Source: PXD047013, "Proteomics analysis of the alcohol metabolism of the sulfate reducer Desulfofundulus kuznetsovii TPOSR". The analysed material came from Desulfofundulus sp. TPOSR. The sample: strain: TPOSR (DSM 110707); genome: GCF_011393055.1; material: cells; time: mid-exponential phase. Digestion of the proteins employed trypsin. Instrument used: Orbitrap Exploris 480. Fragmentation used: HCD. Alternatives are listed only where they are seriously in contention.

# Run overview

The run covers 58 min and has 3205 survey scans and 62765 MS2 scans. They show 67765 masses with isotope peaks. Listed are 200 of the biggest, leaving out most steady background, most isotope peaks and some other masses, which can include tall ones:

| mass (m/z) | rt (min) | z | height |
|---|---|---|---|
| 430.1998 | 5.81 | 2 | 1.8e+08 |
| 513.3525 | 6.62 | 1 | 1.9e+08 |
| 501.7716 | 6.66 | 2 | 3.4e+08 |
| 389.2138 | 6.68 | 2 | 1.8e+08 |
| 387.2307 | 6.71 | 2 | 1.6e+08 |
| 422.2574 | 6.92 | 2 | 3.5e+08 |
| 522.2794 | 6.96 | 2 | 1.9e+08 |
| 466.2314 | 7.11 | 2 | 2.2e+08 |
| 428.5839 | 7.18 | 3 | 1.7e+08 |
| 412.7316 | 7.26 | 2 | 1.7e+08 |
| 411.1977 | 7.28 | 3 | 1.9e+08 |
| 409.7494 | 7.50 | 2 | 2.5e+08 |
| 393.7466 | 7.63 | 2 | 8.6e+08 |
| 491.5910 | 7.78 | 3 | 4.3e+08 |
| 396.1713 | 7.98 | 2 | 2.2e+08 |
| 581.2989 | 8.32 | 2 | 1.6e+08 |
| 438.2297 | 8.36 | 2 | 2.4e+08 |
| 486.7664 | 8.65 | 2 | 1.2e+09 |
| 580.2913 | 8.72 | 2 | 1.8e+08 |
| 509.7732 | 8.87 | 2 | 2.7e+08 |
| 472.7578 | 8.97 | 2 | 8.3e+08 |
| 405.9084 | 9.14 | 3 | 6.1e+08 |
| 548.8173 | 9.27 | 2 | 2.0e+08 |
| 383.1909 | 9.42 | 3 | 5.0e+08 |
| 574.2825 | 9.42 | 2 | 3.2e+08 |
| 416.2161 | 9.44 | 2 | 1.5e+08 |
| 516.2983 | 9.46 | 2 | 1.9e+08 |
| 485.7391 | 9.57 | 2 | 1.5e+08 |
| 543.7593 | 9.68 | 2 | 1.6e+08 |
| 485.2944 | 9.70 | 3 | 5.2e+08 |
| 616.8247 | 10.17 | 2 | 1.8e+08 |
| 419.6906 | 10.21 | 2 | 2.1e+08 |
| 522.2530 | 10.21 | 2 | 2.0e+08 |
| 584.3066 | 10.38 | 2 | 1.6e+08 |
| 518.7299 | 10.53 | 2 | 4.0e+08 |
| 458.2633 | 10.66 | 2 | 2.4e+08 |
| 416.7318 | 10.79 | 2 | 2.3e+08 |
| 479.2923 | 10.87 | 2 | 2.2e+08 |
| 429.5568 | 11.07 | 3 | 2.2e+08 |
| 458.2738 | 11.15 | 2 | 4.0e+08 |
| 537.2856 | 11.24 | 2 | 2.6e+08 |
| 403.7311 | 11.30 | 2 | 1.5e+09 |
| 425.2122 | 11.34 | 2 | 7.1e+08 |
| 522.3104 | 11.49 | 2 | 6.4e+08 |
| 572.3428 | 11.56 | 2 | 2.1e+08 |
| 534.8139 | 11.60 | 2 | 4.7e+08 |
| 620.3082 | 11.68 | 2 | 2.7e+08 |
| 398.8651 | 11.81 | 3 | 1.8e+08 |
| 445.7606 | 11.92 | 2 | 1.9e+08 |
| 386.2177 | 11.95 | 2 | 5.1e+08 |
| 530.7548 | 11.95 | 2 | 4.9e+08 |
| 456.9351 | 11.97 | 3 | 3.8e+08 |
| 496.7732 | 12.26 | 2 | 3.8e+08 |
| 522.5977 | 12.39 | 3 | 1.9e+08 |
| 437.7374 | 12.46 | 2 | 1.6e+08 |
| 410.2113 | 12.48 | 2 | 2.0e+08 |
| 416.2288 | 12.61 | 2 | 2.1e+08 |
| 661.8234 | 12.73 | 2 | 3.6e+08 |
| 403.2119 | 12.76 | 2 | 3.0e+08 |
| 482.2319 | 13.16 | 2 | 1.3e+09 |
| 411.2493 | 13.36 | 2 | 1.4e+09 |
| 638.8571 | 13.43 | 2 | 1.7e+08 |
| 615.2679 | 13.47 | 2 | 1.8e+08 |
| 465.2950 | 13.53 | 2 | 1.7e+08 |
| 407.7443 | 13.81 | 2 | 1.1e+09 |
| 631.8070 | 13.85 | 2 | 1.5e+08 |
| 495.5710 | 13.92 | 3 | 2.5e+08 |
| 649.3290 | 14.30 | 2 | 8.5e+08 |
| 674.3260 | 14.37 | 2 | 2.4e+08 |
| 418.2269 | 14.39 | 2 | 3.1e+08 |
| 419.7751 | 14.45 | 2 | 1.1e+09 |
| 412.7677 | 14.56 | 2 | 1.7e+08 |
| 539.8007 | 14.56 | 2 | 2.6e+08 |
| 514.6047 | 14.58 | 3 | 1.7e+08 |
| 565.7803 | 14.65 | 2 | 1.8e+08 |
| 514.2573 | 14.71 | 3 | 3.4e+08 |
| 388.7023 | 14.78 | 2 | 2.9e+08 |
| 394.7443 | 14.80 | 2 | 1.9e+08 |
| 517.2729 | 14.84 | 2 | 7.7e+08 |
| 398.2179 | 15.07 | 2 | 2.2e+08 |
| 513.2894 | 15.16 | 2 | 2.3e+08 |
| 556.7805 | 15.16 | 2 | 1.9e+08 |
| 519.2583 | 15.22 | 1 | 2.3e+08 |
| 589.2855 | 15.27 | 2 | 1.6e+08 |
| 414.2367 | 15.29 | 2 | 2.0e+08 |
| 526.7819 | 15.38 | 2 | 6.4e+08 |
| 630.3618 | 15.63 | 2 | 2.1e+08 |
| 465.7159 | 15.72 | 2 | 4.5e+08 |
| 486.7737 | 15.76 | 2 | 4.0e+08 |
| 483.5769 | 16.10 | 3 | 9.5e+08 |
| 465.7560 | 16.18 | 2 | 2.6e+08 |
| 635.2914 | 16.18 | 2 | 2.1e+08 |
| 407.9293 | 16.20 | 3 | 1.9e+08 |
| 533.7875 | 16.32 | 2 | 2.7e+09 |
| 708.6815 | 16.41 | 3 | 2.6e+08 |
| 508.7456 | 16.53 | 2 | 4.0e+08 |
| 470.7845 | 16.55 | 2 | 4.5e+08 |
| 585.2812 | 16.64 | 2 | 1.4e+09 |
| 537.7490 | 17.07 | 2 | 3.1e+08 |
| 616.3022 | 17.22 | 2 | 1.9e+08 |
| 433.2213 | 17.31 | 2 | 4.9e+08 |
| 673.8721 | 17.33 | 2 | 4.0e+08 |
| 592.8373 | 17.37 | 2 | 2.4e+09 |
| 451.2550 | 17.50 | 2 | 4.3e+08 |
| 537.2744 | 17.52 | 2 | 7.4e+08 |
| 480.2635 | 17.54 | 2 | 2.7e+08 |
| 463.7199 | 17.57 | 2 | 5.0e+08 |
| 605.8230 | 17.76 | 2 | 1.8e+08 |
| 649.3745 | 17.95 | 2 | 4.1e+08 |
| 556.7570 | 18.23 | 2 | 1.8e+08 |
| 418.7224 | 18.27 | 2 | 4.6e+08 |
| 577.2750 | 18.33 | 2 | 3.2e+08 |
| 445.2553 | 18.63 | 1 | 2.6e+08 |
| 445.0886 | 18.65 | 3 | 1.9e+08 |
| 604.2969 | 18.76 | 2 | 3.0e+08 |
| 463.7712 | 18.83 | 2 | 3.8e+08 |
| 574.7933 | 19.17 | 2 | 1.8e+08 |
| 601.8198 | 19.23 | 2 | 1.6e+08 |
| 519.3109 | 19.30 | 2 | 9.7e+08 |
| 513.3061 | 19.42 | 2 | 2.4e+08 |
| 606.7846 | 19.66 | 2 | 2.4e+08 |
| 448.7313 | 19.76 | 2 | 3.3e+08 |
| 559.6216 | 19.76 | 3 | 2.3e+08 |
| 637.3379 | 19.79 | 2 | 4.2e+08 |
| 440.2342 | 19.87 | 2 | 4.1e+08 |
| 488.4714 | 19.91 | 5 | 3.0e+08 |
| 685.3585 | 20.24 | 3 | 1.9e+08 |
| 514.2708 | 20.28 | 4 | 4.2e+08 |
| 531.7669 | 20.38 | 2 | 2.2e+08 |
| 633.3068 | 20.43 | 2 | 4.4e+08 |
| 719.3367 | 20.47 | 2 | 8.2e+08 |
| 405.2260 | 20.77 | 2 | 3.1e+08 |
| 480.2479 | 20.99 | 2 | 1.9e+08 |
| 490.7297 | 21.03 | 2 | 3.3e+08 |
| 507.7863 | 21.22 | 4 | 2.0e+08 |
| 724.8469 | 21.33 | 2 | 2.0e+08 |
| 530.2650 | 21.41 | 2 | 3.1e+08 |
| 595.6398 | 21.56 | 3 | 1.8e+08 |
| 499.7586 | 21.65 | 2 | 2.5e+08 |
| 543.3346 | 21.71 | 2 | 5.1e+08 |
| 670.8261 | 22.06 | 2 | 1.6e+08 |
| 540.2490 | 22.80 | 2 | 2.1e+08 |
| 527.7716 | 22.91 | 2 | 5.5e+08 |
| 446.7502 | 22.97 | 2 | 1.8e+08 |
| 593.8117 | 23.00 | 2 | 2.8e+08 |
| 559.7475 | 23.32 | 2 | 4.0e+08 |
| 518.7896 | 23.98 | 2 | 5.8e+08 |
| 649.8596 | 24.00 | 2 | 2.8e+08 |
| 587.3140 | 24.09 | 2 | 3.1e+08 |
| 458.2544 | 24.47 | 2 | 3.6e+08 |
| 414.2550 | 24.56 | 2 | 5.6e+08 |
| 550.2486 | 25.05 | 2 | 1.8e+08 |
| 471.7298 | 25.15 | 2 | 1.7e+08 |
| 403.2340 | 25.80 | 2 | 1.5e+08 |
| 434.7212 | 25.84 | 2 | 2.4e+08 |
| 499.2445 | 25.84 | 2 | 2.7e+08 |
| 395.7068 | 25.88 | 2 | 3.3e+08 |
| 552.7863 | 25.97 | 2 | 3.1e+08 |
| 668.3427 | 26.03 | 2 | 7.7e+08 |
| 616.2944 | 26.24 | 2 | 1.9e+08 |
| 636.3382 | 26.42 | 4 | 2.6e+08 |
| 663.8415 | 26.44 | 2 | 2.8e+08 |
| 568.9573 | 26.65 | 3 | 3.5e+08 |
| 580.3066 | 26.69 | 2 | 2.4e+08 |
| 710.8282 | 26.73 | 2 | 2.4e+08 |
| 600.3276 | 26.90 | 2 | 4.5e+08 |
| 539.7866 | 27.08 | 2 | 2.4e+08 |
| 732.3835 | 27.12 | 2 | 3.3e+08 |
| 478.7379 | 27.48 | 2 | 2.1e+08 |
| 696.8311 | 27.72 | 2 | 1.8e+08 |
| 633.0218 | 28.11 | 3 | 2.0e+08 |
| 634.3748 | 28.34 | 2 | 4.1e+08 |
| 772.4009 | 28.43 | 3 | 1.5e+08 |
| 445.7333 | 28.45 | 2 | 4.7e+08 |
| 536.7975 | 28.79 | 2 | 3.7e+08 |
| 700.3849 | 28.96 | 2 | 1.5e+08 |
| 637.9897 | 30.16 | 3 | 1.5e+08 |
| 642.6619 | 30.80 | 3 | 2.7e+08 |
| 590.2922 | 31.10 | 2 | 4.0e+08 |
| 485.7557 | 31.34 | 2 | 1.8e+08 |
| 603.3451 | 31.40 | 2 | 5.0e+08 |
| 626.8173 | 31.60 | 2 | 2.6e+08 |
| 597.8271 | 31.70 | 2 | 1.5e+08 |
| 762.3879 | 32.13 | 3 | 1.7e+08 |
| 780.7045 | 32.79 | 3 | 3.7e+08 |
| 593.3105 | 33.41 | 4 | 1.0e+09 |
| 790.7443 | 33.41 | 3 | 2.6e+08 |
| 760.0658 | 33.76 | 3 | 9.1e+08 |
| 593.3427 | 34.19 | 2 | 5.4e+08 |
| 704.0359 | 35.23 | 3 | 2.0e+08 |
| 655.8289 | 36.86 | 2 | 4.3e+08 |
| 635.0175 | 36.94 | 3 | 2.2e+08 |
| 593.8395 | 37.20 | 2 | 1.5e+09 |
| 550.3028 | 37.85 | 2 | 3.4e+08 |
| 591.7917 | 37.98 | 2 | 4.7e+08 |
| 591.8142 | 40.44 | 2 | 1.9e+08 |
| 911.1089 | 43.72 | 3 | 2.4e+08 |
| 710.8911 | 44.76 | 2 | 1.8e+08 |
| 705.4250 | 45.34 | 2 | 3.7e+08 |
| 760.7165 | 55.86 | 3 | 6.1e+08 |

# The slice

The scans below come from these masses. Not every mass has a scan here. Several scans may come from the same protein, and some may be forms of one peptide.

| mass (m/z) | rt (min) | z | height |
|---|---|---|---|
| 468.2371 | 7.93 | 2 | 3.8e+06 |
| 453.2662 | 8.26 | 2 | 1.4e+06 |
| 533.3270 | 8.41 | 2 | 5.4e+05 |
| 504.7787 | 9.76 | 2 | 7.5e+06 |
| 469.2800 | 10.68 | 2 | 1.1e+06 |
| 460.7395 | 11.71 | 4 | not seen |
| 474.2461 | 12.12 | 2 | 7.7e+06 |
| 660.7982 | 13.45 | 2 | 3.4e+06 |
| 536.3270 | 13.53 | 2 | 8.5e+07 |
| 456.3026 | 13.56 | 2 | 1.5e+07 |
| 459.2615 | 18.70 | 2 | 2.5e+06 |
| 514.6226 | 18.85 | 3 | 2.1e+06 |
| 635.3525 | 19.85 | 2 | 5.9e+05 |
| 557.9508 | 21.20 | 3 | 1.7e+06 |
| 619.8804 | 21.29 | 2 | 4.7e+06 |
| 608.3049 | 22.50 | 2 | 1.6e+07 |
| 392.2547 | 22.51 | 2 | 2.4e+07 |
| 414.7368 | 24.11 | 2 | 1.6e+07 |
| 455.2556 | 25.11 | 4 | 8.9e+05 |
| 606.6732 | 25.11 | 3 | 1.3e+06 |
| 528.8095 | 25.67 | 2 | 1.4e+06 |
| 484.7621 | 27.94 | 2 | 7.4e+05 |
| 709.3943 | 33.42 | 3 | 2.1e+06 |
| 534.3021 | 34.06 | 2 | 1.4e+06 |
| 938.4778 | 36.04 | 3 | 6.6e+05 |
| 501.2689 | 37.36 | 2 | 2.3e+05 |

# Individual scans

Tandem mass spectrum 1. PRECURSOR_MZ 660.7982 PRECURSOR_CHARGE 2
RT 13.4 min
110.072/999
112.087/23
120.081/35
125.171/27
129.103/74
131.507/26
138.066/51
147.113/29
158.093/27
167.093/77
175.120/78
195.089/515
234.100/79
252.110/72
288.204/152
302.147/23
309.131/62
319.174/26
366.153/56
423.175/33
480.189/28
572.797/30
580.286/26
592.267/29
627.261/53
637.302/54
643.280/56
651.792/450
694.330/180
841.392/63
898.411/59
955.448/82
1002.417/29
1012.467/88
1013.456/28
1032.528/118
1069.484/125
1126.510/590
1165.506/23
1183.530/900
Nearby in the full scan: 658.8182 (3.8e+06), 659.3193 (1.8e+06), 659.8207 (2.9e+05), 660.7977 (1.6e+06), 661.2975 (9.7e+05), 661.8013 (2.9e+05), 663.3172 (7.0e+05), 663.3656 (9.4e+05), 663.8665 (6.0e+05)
What each peak is: Imm-H at 110.072; y15 at 1183.530; y14 at 1126.510; b2 at 195.089; p-H2O^2 at 651.792; y8 at 694.330; y13 at 1069.484; y12 at 1012.467; y11 at 955.448; b3-H2O at 234.100; y1 at 175.120; a2 at 167.093; b3 at 252.110; y9 at 841.392; b4 at 309.131; y10 at 898.411; b5 at 366.153; y7 at 637.302; b8 at 627.261; Imm-F at 120.081; b6 at 423.175; b13 at 1002.417; y15^2 at 592.267; b7 at 480.189; y1-NH3 at 158.093; y6 at 580.286; y3 at 319.174; y15-H2O at 1165.506; Imm-R-NH3 at 112.087; y3-NH3 at 302.147
Possible peptides:
  HGGGGGGFGGGGFGSR [0.99]
From: Keratin, type II cytoskeletal 2 epidermal (KRT2, P35908, Homo sapiens) (or a close relative), a common contaminant

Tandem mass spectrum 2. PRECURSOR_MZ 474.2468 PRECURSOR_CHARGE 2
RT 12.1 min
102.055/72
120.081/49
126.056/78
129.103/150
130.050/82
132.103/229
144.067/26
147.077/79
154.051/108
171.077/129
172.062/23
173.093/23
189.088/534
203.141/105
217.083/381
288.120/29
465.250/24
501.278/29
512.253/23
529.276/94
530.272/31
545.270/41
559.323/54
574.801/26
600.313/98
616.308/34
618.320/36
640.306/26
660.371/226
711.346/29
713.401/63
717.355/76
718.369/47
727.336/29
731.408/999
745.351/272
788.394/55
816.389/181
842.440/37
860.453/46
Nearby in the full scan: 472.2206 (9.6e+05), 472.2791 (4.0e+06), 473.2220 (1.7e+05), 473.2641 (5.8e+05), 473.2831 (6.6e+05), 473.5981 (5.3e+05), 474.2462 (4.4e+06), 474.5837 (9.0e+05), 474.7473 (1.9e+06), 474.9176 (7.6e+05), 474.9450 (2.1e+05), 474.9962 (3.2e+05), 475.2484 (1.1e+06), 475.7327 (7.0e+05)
What each peak is: y7 at 731.408; a2 at 189.088; b2 at 217.083; b7 at 745.351; y1 at 132.103; y6 at 660.371; b8 at 816.389; y2 at 203.141; a7 at 717.355; Imm-E at 102.055; y7-H2O at 713.401; a8 at 788.394; y5 at 559.323; y8 at 860.453; b5 at 545.270; y8-H2O at 842.440; b6 at 616.308; b7-H2O at 727.336; b3 at 288.120; AT internal at 173.093
Possible peptides:
  SEATRAEAL [0.99]
From: GTP cyclohydrolase 1 (folE, A0A1M6DG92, Desulfofundulus thermosubterraneus)

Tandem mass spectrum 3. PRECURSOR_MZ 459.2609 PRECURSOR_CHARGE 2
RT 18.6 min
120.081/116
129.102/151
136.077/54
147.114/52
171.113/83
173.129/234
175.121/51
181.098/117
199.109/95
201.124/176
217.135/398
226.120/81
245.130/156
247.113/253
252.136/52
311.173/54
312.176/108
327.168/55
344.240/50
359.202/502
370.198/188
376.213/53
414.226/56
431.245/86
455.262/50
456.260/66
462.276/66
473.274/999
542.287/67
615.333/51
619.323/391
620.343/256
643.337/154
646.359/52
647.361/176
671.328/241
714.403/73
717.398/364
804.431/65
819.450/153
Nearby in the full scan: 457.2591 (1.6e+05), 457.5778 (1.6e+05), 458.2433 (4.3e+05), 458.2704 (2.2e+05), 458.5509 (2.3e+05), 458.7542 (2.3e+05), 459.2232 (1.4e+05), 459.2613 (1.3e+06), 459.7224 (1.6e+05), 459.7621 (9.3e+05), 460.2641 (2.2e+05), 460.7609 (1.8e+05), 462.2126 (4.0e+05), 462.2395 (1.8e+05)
What each peak is: y4 at 473.274; y6^2 at 359.202; PF-CO internal at 217.135; y6 at 717.398; y5 at 620.343; a2 at 173.129; b2 at 201.124; PF internal at 245.130; y1-H2O at 129.102; Imm-F at 120.081; PQ internal at 226.120; y7 at 804.431; PQT internal at 327.168; y1 at 147.114; y4-H2O at 455.262
Possible peptides:
  LSPFPQTK [0.99]
From: Respiratory nitrate reductase, gamma subunit (SAMN02745219_00878, A0A1M6DAA5, Desulfofundulus thermosubterraneus)

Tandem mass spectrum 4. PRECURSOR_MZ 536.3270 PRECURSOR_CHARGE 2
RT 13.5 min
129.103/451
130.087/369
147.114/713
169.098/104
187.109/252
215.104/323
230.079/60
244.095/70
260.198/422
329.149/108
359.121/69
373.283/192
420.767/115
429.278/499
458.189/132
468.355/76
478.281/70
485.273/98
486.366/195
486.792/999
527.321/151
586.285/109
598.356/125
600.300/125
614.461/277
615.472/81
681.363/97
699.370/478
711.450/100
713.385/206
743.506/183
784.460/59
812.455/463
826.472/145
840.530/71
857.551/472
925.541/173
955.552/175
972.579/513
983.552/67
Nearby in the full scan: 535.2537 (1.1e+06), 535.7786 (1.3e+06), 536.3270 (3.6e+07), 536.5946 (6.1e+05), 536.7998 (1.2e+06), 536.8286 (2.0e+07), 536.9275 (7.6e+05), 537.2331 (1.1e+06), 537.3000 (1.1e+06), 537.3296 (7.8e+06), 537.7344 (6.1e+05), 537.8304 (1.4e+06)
What each peak is: y8^2 at 486.792; y1 at 147.114; y8 at 972.579; y7^2 at 429.278; b6 at 699.370; y7 at 857.551; b7 at 812.455; y1-H2O at 129.103; y2 at 260.198; y1-NH3 at 130.087; b2 at 215.104; y5 at 614.461; a2 at 187.109; y4 at 486.366; y3 at 373.283; y6 at 743.506; y8-NH3 at 955.552; b8 at 925.541; p-H2O^2 at 527.321; b4 at 458.189; y7-NH3^2 at 420.767; b5 at 586.285; b3 at 329.149; NEKI internal at 485.273; b6-H2O at 681.363; y4-H2O at 468.355; y7-NH3 at 840.530; y8-NH3^2 at 478.281; NE internal at 244.095; DNE internal at 359.121; DN internal at 230.079; a7 at 784.460
Possible peptides:
  VDNEKIILK [0.99]
From: Transcriptional pleiotropic regulator of transition state genes (SAMN02745219_02111, A0A1M6HUV3, Desulfofundulus thermosubterraneus)

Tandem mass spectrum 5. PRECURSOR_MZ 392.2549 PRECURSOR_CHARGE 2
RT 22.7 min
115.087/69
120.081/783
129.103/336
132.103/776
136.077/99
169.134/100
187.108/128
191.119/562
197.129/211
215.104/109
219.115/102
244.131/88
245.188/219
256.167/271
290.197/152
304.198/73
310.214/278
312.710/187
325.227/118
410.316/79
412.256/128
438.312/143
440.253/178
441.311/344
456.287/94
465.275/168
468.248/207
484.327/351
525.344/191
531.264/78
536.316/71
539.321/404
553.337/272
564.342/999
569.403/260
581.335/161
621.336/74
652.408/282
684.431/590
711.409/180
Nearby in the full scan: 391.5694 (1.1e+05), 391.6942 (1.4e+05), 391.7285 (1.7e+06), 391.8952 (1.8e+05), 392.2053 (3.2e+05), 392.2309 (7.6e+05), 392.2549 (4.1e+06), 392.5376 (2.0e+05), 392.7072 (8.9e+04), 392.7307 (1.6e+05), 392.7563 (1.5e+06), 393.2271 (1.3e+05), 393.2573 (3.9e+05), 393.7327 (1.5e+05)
What each peak is: y1 at 132.103; y6 at 684.431; b5 at 539.321; y4 at 441.311; b6 at 652.408; PVL internal at 310.214; y5 at 569.403; y2 at 245.188; b4 at 440.253; KPVL internal at 438.312; a4 at 412.256; a2 at 187.108; KPV internal at 325.227; b2 at 215.104
Possible peptides:
  VDKPVLL [0.99]
From: 3-deoxy-D-arabinoheptulosonate-7-phosphate synthase (SAMN02745219_02016, A0A1M6HH23, Desulfofundulus thermosubterraneus)

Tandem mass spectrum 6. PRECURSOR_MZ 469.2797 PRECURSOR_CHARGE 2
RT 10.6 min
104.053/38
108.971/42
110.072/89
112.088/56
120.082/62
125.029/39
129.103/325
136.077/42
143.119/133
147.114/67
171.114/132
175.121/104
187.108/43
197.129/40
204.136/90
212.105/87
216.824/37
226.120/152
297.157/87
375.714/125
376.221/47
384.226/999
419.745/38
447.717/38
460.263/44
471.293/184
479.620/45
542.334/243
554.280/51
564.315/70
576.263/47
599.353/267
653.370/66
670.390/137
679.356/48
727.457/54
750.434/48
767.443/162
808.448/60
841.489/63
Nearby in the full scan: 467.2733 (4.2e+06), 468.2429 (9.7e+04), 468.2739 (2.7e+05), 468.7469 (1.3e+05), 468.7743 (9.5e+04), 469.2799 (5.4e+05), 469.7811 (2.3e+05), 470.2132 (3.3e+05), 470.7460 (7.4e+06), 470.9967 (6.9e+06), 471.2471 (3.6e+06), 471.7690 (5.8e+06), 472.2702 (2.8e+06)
What each peak is: y8^2 at 384.226; y1-H2O at 129.103; y6 at 542.334; y5 at 471.293; y8 at 767.443; PQ internal at 226.120; y7 at 670.390; a2 at 143.119; b2 at 171.114; y8-NH3^2 at 375.714; y2 at 204.136; APQ internal at 297.157; b6 at 564.315; y1 at 147.114; y7-NH3 at 653.370; y2-NH3 at 187.108; y9^2 at 419.745
Possible peptides:
  VAPQAPAVGK [0.99]
From: Potassium/proton antiporter regulatory subunit, CPA2 family (TC 2.A.37.5.2) (SAMN02745219_00399, A0A1M6BIJ7, Desulfofundulus thermosubterraneus)

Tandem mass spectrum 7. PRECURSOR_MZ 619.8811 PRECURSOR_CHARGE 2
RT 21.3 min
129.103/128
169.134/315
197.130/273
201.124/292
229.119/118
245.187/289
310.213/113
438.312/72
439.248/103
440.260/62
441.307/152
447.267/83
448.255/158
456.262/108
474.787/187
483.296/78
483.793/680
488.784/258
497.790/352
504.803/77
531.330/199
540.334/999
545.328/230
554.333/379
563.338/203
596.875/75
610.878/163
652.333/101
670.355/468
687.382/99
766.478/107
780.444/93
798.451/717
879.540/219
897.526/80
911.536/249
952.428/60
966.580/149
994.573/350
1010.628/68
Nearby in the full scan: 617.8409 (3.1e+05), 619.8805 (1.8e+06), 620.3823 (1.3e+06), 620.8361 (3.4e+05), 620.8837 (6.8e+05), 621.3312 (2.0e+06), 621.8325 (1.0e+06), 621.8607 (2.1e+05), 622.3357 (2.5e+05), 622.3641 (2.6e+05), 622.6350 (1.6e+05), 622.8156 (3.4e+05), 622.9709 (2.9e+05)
Relative to scan 5, the neutral mass is about 455.25 Da heavier. Shared peaks include scan 5's y2 and y4. Shifted by that mass: scan 5's b2 to 670.355 (b6 here), b5 to 994.573 (b9 here).
What each peak is: b7 at 798.451; b6 at 670.355; b10^2 at 554.333; b9^2 at 497.790; b9 at 994.573; PV-CO internal at 169.134; a2 at 201.124; y2 at 245.187; PV internal at 197.130; b9-H2O^2 at 488.784; b10-H2O^2 at 545.328; p-H2O^2 at 610.878; b8^2 at 448.255; y4 at 441.307; a9 at 966.580; b2 at 229.119; PVL internal at 310.213; b4 at 456.262; y7-NH3 at 766.478; b8-H2O^2 at 439.248; b7-H2O at 780.444; KPVL internal at 438.312
Possible peptides:
  EVARVDKPVLL [0.99]
From: 3-deoxy-D-arabinoheptulosonate-7-phosphate synthase (SAMN02745219_02016, A0A1M6HH23, Desulfofundulus thermosubterraneus)

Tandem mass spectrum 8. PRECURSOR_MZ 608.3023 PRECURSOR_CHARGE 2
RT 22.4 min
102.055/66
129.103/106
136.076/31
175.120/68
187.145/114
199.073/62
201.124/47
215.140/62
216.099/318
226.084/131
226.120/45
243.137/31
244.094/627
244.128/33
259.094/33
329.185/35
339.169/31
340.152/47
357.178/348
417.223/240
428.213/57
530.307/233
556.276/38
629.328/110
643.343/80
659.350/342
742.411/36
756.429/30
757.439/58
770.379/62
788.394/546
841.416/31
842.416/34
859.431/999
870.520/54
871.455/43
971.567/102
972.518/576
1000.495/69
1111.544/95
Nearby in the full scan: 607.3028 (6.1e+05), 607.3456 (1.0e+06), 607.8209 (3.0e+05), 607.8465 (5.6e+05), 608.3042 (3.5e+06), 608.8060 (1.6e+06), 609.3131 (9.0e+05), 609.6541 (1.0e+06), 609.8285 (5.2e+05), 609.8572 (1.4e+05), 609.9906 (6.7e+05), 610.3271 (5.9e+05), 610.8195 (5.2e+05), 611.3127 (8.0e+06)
What each peak is: y8 at 859.431; b2 at 244.094; y9 at 972.518; y7 at 788.394; b3 at 357.178; y6 at 659.350; a2 at 216.099; y4 at 417.223; y5 at 530.307; b2-H2O at 226.084; y1 at 175.120; Imm-E at 102.055; EL-CO internal at 215.140; y7-H2O at 770.379; b4 at 428.213; b3-NH3 at 340.152; a3 at 329.185; EE internal at 259.094; b3-H2O at 339.169; y8-H2O at 841.416; EL internal at 243.137
Possible peptides:
  NELAEELGNAR [0.90]
From: 2-oxoglutarate ferredoxin oxidoreductase subunit gamma (SAMN02745219_02232, A0A1M6I7J1, Desulfofundulus thermosubterraneus)

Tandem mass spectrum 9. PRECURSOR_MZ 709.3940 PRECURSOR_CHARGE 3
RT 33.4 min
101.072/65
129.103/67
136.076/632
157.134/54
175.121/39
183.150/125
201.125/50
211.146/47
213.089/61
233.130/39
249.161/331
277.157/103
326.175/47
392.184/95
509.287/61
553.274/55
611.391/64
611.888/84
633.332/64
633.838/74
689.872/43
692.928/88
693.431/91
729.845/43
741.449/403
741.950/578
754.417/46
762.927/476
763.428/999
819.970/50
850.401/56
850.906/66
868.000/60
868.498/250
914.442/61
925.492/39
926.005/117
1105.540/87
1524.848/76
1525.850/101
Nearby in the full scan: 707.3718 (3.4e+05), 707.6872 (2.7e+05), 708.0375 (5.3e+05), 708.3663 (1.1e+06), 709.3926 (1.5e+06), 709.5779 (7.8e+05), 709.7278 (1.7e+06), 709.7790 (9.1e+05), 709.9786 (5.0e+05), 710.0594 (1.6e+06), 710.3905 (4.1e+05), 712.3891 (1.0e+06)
What each peak is: Imm-Y at 136.076; y13^2 at 762.927; a2 at 249.161; b2 at 277.157; y13 iso1 at 1525.850; b3 at 392.184; y13 at 1524.848; y1-H2O at 129.103; Imm-Q at 101.072; y15^2 at 868.000; LDP internal at 326.175; y13-NH3^2 at 754.417
Possible peptides:
  YLDPIPGEIQDERVLQIK [0.55]
From: S-layer homology domain-containing protein (SAMN02745219_01513, A0A1M6FQG8, Desulfofundulus thermosubterraneus), if the peptide is right

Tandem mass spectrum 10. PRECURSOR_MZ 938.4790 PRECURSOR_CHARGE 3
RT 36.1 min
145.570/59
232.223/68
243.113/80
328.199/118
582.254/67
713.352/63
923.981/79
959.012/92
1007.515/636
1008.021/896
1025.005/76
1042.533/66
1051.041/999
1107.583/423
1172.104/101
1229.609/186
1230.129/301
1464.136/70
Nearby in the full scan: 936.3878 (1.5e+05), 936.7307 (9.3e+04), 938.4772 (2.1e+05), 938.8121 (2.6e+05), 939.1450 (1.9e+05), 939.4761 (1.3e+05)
What each peak is: none
Possible peptides: no confident match

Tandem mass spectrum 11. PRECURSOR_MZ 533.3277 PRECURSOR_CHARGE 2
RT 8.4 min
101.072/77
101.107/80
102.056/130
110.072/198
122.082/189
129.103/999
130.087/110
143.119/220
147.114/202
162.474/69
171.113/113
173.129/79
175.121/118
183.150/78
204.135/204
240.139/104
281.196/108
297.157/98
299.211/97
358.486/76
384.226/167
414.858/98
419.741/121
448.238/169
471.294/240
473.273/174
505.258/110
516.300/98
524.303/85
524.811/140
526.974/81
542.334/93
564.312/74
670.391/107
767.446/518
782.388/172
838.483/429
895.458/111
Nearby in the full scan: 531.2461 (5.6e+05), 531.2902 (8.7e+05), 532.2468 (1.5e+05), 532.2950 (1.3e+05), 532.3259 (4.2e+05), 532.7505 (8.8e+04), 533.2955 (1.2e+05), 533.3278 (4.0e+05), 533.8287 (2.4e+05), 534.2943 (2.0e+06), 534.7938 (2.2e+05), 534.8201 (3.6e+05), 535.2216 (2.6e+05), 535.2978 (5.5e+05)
Relative to scan 6, this peptide measures about 128.10 Da heavier. Recurring here: scan 6's y1, y2, y5, y6, y7, y8, y8^2 and y9^2. Shifted by that mass: that scan's b2 to 299.211 (b3 here).
What each peak is: y1-H2O at 129.103; y8 at 767.446; y9 at 838.483; y5 at 471.294; VA-CO internal at 143.119; y2 at 204.135; y1 at 147.114; y8^2 at 384.226; p-NH3^2 at 524.811; y9^2 at 419.741; VA internal at 171.113; y1-NH3 at 130.087; b3-H2O at 281.196; y7 at 670.391; APQ internal at 297.157; b3 at 299.211; y6 at 542.334; a1 at 101.107; Imm-Q at 101.072
Possible peptides:
  KVAPQAPAVGK [0.99]
From: Potassium/proton antiporter regulatory subunit, CPA2 family (TC 2.A.37.5.2) (SAMN02745219_00399, A0A1M6BIJ7, Desulfofundulus thermosubterraneus)

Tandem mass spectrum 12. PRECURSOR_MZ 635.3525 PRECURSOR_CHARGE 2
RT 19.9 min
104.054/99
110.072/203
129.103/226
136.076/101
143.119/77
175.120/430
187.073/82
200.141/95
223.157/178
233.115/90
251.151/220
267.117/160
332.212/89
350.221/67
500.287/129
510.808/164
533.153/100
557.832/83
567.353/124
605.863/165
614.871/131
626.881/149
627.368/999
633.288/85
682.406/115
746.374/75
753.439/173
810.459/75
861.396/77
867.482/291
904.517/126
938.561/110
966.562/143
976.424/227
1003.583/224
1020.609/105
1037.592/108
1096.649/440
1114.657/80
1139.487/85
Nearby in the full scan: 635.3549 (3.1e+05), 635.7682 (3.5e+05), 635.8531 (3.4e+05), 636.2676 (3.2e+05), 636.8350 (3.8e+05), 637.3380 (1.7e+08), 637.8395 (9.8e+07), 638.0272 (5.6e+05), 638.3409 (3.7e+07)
What each peak is: b9 at 867.482; b7 at 753.439; b10 at 966.562; b6 at 682.406; a10 at 938.561; b11 at 1037.592; y2 at 233.115; a2 at 143.119; b8 at 810.459
Possible peptides:
  AVNRQLAGGVADV [0.99]
From: 3-deoxy-D-arabinoheptulosonate-7-phosphate synthase (SAMN02745219_02016, A0A1M6HH23, Desulfofundulus thermosubterraneus)

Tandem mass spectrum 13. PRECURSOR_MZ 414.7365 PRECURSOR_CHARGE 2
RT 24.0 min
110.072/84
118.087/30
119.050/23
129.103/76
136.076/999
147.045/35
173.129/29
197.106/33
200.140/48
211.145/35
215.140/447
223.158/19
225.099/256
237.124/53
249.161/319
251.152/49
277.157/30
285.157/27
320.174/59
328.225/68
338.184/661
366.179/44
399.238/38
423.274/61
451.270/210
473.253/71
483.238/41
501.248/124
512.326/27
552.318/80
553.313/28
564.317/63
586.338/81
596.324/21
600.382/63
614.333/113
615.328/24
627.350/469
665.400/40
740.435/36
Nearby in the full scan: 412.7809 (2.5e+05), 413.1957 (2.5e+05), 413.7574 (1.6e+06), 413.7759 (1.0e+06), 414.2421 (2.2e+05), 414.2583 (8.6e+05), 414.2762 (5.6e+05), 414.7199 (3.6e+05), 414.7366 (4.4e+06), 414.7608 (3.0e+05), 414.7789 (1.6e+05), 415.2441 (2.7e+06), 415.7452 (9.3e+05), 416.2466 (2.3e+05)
What each peak is: Imm-Y at 136.076; LSH internal at 338.184; y2 at 215.140; a2 at 249.161; SH internal at 225.099; LSHL internal at 451.270; b4 at 501.248; b5 at 614.333; Imm-H at 110.072; a5 at 586.338; y5 at 552.318; a4 at 473.253; y3 at 328.225; LSH-H2O internal at 320.174; HL internal at 251.152; b4-H2O at 483.238; y6 at 665.400; LP internal at 211.145; SH-CO internal at 197.106; b2 at 277.157; y1 at 118.087; b5-H2O at 596.324; HL-CO internal at 223.158
Possible peptides:
  YLSHLPV [0.98]
From: 3-deoxy-D-arabinoheptulosonate-7-phosphate synthase (SAMN02745219_02016, A0A1M6HH23, Desulfofundulus thermosubterraneus)

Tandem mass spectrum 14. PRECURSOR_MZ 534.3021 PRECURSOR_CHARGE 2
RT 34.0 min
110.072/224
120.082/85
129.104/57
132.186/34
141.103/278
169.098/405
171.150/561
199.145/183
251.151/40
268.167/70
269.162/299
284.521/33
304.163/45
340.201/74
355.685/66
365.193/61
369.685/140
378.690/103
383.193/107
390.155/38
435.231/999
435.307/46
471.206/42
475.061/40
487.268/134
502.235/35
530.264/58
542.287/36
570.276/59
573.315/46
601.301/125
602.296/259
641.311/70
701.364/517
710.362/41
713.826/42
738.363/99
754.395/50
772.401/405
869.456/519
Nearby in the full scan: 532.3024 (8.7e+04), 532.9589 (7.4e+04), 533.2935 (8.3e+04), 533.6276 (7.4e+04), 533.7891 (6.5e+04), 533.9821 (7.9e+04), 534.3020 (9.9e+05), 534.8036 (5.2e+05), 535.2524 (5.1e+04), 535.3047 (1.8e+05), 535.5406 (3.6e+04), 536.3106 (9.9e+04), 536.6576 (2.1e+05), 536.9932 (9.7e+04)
What each peak is: y8^2 at 435.231; a2 at 171.150; y8 at 869.456; y6 at 701.364; y7 at 772.401; PA internal at 169.098; y2 at 269.162; PA-CO internal at 141.103; y5 at 602.296; Imm-H at 110.072; b2 at 199.145; y4 at 487.268; PAVDFA internal at 601.301; PAVD internal at 383.193; Imm-F at 120.082; y3 at 340.201; VPA internal at 268.167; PAVDF internal at 530.264; y7-H2O at 754.395; y2-H2O at 251.151
Possible peptides:
  VVPAVDFAHL [0.99]
From: Deoxyribonuclease-4 (SAMN02745219_03045, A0A1M6L4C7, Desulfofundulus thermosubterraneus)

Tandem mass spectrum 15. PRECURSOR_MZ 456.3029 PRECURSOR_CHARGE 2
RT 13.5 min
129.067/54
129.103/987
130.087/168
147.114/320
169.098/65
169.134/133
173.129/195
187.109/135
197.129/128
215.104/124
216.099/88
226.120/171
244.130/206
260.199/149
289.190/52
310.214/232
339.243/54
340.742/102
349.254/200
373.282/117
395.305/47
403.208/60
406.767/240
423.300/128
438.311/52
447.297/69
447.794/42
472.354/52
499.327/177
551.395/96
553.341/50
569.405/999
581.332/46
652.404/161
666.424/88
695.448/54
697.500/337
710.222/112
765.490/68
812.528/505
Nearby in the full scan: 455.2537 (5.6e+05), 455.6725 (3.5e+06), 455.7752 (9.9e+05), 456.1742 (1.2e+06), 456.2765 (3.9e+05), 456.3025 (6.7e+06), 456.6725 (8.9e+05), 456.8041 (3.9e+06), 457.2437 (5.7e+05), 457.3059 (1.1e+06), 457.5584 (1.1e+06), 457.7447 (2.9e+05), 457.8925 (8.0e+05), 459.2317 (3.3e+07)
Relative to scan 5, the neutral mass is about 128.10 Da heavier. Shared peaks include that scan's b2 and b6. Moved by the same mass: that scan's y1 to 260.199 (y2 here), y2 to 373.282 (y3 here), y4 to 569.405 (y5 here), y5 to 697.500 (y6 here), y6 to 812.528 (y7 here).
What each peak is: y5 at 569.405; y1-H2O at 129.103; y7 at 812.528; y6 at 697.500; y1 at 147.114; y7^2 at 406.767; PVL internal at 310.214; DK internal at 244.130; y6^2 at 349.254; y1-NH3 at 130.087; b6 at 652.404; y2 at 260.199; a2 at 187.109; PV-CO internal at 169.134; PVLL internal at 423.300; PV internal at 197.129; b2 at 215.104; y3 at 373.282; y6-NH3^2 at 340.742; p-H2O^2 at 447.297; b7 at 765.490; y4 at 472.354; KPVL internal at 438.311; p-NH3^2 at 447.794
Possible peptides:
  VDKPVLLK [0.99]
From: 3-deoxy-D-arabinoheptulosonate-7-phosphate synthase (SAMN02745219_02016, A0A1M6HH23, Desulfofundulus thermosubterraneus)

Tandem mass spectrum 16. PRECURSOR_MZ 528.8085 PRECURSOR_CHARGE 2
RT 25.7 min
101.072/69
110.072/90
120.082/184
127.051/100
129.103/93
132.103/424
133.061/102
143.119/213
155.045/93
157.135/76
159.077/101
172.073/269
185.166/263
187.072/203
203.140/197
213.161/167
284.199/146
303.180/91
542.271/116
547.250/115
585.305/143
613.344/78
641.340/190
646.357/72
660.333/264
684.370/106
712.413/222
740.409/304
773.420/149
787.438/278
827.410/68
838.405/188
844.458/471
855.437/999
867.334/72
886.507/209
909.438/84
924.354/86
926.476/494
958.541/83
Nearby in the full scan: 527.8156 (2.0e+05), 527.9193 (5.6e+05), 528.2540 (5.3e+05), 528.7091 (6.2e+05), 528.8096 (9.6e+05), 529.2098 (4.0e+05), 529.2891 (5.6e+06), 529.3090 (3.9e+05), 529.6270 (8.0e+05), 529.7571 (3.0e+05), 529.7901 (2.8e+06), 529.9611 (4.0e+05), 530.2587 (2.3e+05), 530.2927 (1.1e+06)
What each peak is: y8 at 844.458; y6 at 660.333; a2 at 185.166; b2 at 213.161; y7 at 773.420; b3 at 284.199; y5 at 547.250; y3 at 303.180
Possible peptides:
  VIAIIEDAGR [0.99]
From: Potassium/proton antiporter regulatory subunit, CPA2 family (TC 2.A.37.5.2) (SAMN02745219_00399, A0A1M6BIJ7, Desulfofundulus thermosubterraneus)

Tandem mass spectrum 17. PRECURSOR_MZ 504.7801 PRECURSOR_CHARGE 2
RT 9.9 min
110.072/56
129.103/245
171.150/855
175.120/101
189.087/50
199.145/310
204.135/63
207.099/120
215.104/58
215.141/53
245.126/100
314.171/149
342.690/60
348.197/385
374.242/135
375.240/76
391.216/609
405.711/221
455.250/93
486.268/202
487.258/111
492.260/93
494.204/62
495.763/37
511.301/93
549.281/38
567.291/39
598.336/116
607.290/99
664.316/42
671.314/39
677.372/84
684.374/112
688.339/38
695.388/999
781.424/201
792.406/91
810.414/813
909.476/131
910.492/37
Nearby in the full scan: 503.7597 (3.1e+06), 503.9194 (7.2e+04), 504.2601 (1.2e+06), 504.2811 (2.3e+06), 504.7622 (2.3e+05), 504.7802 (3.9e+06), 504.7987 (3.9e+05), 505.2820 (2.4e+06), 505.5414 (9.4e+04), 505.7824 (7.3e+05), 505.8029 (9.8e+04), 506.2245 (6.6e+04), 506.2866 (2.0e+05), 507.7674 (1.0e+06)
What each peak is: y7 at 695.388; a2 at 171.150; y8 at 810.414; y7^2 at 348.197; b2 at 199.145; y1-H2O at 129.103; y8^2 at 405.711; b3 at 314.171; y4 at 374.242; y9 at 909.476; y6 at 598.336; y5 at 511.301; y9^2 at 455.250; PSHGI internal at 492.260; y8-H2O at 792.406; y7-H2O at 677.372; y2 at 204.135; VD internal at 215.104; Imm-H at 110.072; PSHGIG internal at 549.281
Possible peptides:
  VVDPSHGIGK [0.99]
From: 3-deoxy-D-arabinoheptulosonate-7-phosphate synthase (SAMN02745219_02016, A0A1M6HH23, Desulfofundulus thermosubterraneus)

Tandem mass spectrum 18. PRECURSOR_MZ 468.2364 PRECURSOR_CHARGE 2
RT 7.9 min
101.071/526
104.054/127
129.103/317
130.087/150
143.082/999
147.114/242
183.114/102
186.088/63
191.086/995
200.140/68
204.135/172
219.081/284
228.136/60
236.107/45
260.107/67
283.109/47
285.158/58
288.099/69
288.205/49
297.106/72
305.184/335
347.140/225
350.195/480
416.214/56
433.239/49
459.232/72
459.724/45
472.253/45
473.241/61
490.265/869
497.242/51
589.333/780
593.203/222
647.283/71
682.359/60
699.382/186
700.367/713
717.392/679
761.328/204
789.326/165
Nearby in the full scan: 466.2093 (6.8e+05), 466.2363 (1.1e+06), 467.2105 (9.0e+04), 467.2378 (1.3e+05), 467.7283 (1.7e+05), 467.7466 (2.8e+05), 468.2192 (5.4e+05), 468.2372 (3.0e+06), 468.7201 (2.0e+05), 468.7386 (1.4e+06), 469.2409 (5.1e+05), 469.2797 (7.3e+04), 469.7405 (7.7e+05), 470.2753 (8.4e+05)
What each peak is: a2 at 191.086; y5 at 490.265; y6 at 589.333; y7-NH3 at 700.367; y7 at 717.392; Imm-Q at 101.071; y7-H2O^2 at 350.195; y3 at 305.184; y1-H2O at 129.103; b2 at 219.081; y1 at 147.114; b3 at 347.140; y7-H2O at 699.382; y2 at 204.135; y1-NH3 at 130.087; Imm-M at 104.054; p-H2O^2 at 459.232; QV-CO internal at 200.140; MQ internal at 260.107; GQ internal at 186.088; y5-NH3 at 473.241; QV internal at 228.136; QVG internal at 285.158; y4-NH3 at 416.214; y4 at 433.239; y5-H2O at 472.253; p-NH3^2 at 459.724
Possible peptides:
  SMQVGQTGK [0.99]
From: Electron transfer flavoprotein subunit alpha/FixB family protein (GFC01_17520, A0A6N7IWT0, Desulfofundulus thermobenzoicus)

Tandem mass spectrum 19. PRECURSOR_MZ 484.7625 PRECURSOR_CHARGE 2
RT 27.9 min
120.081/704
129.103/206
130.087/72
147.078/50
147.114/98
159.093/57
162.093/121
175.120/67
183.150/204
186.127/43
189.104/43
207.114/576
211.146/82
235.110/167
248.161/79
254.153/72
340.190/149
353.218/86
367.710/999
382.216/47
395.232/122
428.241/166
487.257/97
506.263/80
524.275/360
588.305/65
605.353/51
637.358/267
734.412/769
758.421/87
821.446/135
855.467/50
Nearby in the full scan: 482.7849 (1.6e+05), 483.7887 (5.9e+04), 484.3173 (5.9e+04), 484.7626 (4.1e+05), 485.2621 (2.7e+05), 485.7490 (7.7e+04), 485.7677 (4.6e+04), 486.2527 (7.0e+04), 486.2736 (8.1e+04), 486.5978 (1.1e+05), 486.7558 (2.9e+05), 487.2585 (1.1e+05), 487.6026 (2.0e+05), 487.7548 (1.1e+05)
What each peak is: y6^2 at 367.710; y6 at 734.412; Imm-F at 120.081; a2 at 207.114; y4 at 524.275; y5 at 637.358; y1-H2O at 129.103; PI-CO internal at 183.150; b2 at 235.110; PIE internal at 340.190; y7 at 821.446; y3 at 395.232; y1 at 147.114; PIEF internal at 487.257; PI internal at 211.146; y4-H2O at 506.263; y2 at 248.161; y1-NH3 at 130.087; PIEFT internal at 588.305
Possible peptides:
  FSPIEFTK [0.99]
From: Deoxyribonuclease-4 (SAMN02745219_03045, A0A1M6L4C7, Desulfofundulus thermosubterraneus)

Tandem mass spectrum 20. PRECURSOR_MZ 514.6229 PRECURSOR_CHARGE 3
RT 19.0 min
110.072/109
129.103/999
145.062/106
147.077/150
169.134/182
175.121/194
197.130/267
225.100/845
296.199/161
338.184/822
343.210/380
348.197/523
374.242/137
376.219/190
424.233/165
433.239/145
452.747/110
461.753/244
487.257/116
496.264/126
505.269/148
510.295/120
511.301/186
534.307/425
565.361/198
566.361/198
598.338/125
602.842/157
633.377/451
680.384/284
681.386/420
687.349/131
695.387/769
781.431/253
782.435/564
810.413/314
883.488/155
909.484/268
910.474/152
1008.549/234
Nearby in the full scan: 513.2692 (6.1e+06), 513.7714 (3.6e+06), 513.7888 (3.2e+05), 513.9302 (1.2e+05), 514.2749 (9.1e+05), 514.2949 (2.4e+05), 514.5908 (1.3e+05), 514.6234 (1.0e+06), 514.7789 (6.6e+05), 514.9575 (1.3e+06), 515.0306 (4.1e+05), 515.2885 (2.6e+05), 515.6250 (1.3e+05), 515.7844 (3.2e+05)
Compared with scan 17, this peptide measures about 533.30 Da heavier. Shared peaks include scan 17's y4, y5, y6, y7, y7^2, y8 and y9.
What each peak is: y1-H2O at 129.103; b2 at 225.100; b3 at 338.184; y7 at 695.387; y7^2 at 348.197; b6 at 633.377; b5 at 534.307; y8 at 810.413; y9 at 909.484; PV internal at 197.130; y10 at 1008.549; y5 at 511.301; PV-CO internal at 169.134; PVV internal at 296.199; y12^2 at 602.842; y4 at 374.242; y10-NH3^2 at 496.264; y6 at 598.338; PVVVD internal at 510.295; Imm-H at 110.072
Possible peptides:
  SHLPVVVDPSHGIGK [0.99]
From: 3-deoxy-D-arabinoheptulosonate-7-phosphate synthase (SAMN02745219_02016, A0A1M6HH23, Desulfofundulus thermosubterraneus)

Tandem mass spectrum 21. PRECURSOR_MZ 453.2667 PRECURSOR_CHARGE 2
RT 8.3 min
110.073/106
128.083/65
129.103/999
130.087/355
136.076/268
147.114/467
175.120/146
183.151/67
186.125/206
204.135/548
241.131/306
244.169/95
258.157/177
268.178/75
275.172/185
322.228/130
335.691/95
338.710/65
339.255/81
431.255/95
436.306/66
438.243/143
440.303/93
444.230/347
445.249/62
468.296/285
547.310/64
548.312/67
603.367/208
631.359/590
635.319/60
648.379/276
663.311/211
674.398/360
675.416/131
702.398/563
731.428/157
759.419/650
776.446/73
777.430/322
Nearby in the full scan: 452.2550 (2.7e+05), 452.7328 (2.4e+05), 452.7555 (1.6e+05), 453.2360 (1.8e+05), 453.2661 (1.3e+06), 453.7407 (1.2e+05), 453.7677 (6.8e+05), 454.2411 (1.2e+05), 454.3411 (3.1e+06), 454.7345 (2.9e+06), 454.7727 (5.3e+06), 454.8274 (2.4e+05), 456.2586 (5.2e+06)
What each peak is: y1-H2O at 129.103; b7 at 759.419; b5 at 631.359; b6 at 702.398; y2 at 204.135; y1 at 147.114; a6 at 674.398; y1-NH3 at 130.087; b2-NH3 at 241.131; b4 at 468.296; y6 at 648.379; Imm-Y at 136.076; a5 at 603.367; y2-H2O at 186.125; y3 at 275.172; b2 at 258.157; a7 at 731.428; a4 at 440.303; PIYA internal at 445.249
Possible peptides:
  TRPIYAGK [0.99]
From: Electron transfer flavoprotein subunit alpha/FixB family protein (GFC01_17520, A0A6N7IWT0, Desulfofundulus thermobenzoicus)

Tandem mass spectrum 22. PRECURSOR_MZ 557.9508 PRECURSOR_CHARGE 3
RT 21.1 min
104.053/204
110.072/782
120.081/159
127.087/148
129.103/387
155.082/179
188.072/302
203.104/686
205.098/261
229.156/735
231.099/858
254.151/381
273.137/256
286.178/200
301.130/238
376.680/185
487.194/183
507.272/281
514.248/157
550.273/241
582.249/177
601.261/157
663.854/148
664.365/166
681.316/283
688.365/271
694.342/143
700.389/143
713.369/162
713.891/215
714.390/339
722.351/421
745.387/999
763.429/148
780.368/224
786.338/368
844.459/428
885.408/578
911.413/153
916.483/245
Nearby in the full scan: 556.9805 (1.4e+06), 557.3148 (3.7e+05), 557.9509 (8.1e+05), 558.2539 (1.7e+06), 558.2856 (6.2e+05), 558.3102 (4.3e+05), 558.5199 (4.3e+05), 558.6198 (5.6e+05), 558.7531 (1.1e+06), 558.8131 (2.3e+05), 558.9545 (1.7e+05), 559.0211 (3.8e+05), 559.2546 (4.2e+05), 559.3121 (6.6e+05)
What each peak is: Imm-H at 110.072; y2 at 229.156; b12^2 at 722.351; a2 at 273.137; b2 at 301.130; y3 at 286.178; b6^2 at 376.680; b4 at 487.194; Imm-F at 120.081
Possible peptides:
  HYGEHKDKPFFGPL [0.75]
From: Nucleoside diphosphate kinase (ndk, A0A1M6DXY8, Desulfofundulus thermosubterraneus), if the peptide is right

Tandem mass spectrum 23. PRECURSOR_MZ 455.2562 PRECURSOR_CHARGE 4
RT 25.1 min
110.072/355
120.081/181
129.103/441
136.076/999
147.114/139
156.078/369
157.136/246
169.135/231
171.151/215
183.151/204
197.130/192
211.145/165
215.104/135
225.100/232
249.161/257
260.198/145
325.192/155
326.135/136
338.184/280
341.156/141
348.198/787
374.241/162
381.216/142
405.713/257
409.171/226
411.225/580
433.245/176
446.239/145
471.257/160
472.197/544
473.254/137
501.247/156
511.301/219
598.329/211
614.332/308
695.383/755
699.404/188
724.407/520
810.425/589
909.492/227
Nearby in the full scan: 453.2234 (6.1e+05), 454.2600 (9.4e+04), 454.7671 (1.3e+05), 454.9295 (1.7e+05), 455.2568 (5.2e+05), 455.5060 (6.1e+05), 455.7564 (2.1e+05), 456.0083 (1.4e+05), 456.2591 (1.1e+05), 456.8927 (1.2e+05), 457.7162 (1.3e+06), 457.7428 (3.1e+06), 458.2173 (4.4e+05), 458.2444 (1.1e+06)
Relative to scan 20, this peptide measures about 276.15 Da heavier. Recurring here: that scan's y4, y5, y6, y7, y7^2, y8 and y9. Moved by the same mass: scan 20's b2 to 501.247 (b4 here), b3 to 614.332 (b5 here).
What each peak is: Imm-Y at 136.076; y7^2 at 348.198; y7 at 695.383; y8 at 810.425; VVDP internal at 411.225; y1-H2O at 129.103; Imm-H at 110.072; b5 at 614.332; LSH internal at 338.184; a2 at 249.161; y8^2 at 405.713; SH internal at 225.100; PV-CO internal at 169.135; y9 at 909.492; y5 at 511.301; y6 at 598.329; LP-CO internal at 183.151; PV internal at 197.130; LP internal at 211.145; y4 at 374.241; b4 at 501.247; y9-H2O^2 at 446.239; y1 at 147.114; a4 at 473.254; VD internal at 215.104
Possible peptides:
  YLSHLPVVVDPSHGIGK [0.99]
From: 3-deoxy-D-arabinoheptulosonate-7-phosphate synthase (SAMN02745219_02016, A0A1M6HH23, Desulfofundulus thermosubterraneus)

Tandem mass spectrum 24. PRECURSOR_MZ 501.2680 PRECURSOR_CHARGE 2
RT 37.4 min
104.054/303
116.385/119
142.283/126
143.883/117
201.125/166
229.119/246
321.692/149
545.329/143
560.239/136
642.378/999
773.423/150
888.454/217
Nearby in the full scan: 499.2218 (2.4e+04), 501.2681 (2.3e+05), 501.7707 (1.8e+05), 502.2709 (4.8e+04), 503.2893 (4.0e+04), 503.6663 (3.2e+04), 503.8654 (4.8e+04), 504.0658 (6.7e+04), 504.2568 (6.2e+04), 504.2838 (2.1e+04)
What each peak is: y5 at 642.378; Imm-M at 104.054; b2 at 229.119; y7 at 888.454; a2 at 201.125; y6 at 773.423; y5^2 at 321.692; y4 at 545.329
Possible peptides:
  LDMPAWLR [0.99]
From: Deoxyribonuclease-4 (SAMN02745219_03045, A0A1M6L4C7, Desulfofundulus thermosubterraneus)

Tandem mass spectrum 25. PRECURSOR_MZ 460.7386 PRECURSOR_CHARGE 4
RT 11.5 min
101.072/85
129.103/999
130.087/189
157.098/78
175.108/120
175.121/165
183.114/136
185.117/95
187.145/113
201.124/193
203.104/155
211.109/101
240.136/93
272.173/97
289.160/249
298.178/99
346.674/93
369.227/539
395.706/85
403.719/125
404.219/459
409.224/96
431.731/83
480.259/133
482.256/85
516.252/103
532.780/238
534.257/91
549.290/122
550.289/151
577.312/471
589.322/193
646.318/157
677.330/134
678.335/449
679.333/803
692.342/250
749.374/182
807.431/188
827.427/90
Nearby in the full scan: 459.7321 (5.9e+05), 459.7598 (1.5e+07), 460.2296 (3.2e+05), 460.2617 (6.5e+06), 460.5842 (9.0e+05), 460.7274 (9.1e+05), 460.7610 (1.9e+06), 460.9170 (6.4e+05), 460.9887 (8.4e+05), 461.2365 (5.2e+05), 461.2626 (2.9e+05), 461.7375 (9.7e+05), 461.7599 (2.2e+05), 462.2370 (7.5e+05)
What each peak is: y8 at 692.342; y3 at 289.160; b2 at 201.124; y9 at 749.374; y1 at 175.121; b2-H2O at 183.114; y8^2 at 346.674; y13^2 at 534.257
Possible peptides:
  SISISVAGGGGGFGAAGGFGGR via the M+1 peak [0.80]
From: Keratin, type II cytoskeletal 2 epidermal (KRT2, P35908, Homo sapiens) (or a close relative), a common contaminant, if the peptide is right

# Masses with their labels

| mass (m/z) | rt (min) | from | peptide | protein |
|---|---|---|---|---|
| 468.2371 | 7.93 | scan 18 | SMQVGQTGK | Electron transfer flavoprotein subunit alpha/FixB family protein (A0A6N7IWT0) |
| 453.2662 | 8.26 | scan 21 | TRPIYAGK | Electron transfer flavoprotein subunit alpha/FixB family protein (A0A6N7IWT0) |
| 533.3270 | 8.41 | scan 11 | KVAPQAPAVGK | Potassium/proton antiporter regulatory subunit, CPA2 family (TC 2.A.37.5.2) (A0A1M6BIJ7) |
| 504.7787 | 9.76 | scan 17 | VVDPSHGIGK | 3-deoxy-D-arabinoheptulosonate-7-phosphate synthase (A0A1M6HH23) |
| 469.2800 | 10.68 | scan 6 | VAPQAPAVGK | Potassium/proton antiporter regulatory subunit, CPA2 family (TC 2.A.37.5.2) (A0A1M6BIJ7) |
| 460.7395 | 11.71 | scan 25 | SISISVAGGGGGFGAAGGFGGR via the M+1 peak (uncertain) | KRT2 of Homo sapiens (or a close relative), a contaminant, if the peptide is right |
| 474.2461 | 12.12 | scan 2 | SEATRAEAL | folE |
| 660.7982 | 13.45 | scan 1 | HGGGGGGFGGGGFGSR | KRT2 of Homo sapiens (or a close relative), a contaminant |
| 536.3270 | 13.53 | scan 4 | VDNEKIILK | Transcriptional pleiotropic regulator of transition state genes (A0A1M6HUV3) |
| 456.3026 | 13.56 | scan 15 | VDKPVLLK | 3-deoxy-D-arabinoheptulosonate-7-phosphate synthase (A0A1M6HH23) |
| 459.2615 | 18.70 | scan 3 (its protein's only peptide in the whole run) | LSPFPQTK | Respiratory nitrate reductase, gamma subunit (A0A1M6DAA5) (rests on one peptide) |
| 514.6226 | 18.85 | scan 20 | SHLPVVVDPSHGIGK | 3-deoxy-D-arabinoheptulosonate-7-phosphate synthase (A0A1M6HH23) |
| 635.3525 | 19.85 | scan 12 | AVNRQLAGGVADV | 3-deoxy-D-arabinoheptulosonate-7-phosphate synthase (A0A1M6HH23) |
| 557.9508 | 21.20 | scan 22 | HYGEHKDKPFFGPL (uncertain) | ndk, if the peptide is right |
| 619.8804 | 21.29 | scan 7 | EVARVDKPVLL | 3-deoxy-D-arabinoheptulosonate-7-phosphate synthase (A0A1M6HH23) |
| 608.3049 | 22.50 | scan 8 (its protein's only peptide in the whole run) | NELAEELGNAR | 2-oxoglutarate ferredoxin oxidoreductase subunit gamma (A0A1M6I7J1) (rests on one peptide) |
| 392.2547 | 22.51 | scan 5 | VDKPVLL | 3-deoxy-D-arabinoheptulosonate-7-phosphate synthase (A0A1M6HH23) |
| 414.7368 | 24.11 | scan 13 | YLSHLPV | 3-deoxy-D-arabinoheptulosonate-7-phosphate synthase (A0A1M6HH23) |
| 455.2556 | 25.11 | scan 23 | YLSHLPVVVDPSHGIGK | 3-deoxy-D-arabinoheptulosonate-7-phosphate synthase (A0A1M6HH23) |
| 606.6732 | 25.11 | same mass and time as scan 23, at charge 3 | YLSHLPVVVDPSHGIGK | 3-deoxy-D-arabinoheptulosonate-7-phosphate synthase (A0A1M6HH23) |
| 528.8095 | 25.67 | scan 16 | VIAIIEDAGR | Potassium/proton antiporter regulatory subunit, CPA2 family (TC 2.A.37.5.2) (A0A1M6BIJ7) |
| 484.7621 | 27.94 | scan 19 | FSPIEFTK | Deoxyribonuclease-4 (A0A1M6L4C7) |
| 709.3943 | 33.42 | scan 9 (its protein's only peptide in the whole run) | YLDPIPGEIQDERVLQIK (uncertain) | S-layer homology domain-containing protein (A0A1M6FQG8), if the peptide is right (rests on one peptide) |
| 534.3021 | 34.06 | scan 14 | VVPAVDFAHL | Deoxyribonuclease-4 (A0A1M6L4C7) |
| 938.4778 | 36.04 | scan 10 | no label | - |
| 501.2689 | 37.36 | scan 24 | LDMPAWLR | Deoxyribonuclease-4 (A0A1M6L4C7) |

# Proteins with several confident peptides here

- Scans 5, 7, 12, 13, 15, 17, 20 and 23: 8 peptides of 3-deoxy-D-arabinoheptulosonate-7-phosphate synthase (SAMN02745219_02016, A0A1M6HH23, Desulfofundulus thermosubterraneus). These scans cover residues 196-207, 260-276 and 332-344 of its 344 residues.
- Scans 6, 11 and 16: 3 peptides of Potassium/proton antiporter regulatory subunit, CPA2 family (TC 2.A.37.5.2) (SAMN02745219_00399, A0A1M6BIJ7, Desulfofundulus thermosubterraneus). These scans cover residues 92-102 and 117-126 of its 174 residues.
- Scans 14, 19 and 24: 3 peptides of Deoxyribonuclease-4 (SAMN02745219_03045, A0A1M6L4C7, Desulfofundulus thermosubterraneus). These scans cover residues 23-30, 173-182 and 219-226 of its 288 residues.
- Scans 18 and 21: 2 peptides of Electron transfer flavoprotein subunit alpha/FixB family protein (GFC01_17520, A0A6N7IWT0, Desulfofundulus thermobenzoicus). These scans cover residues 134-141 and 251-259 of its 326 residues.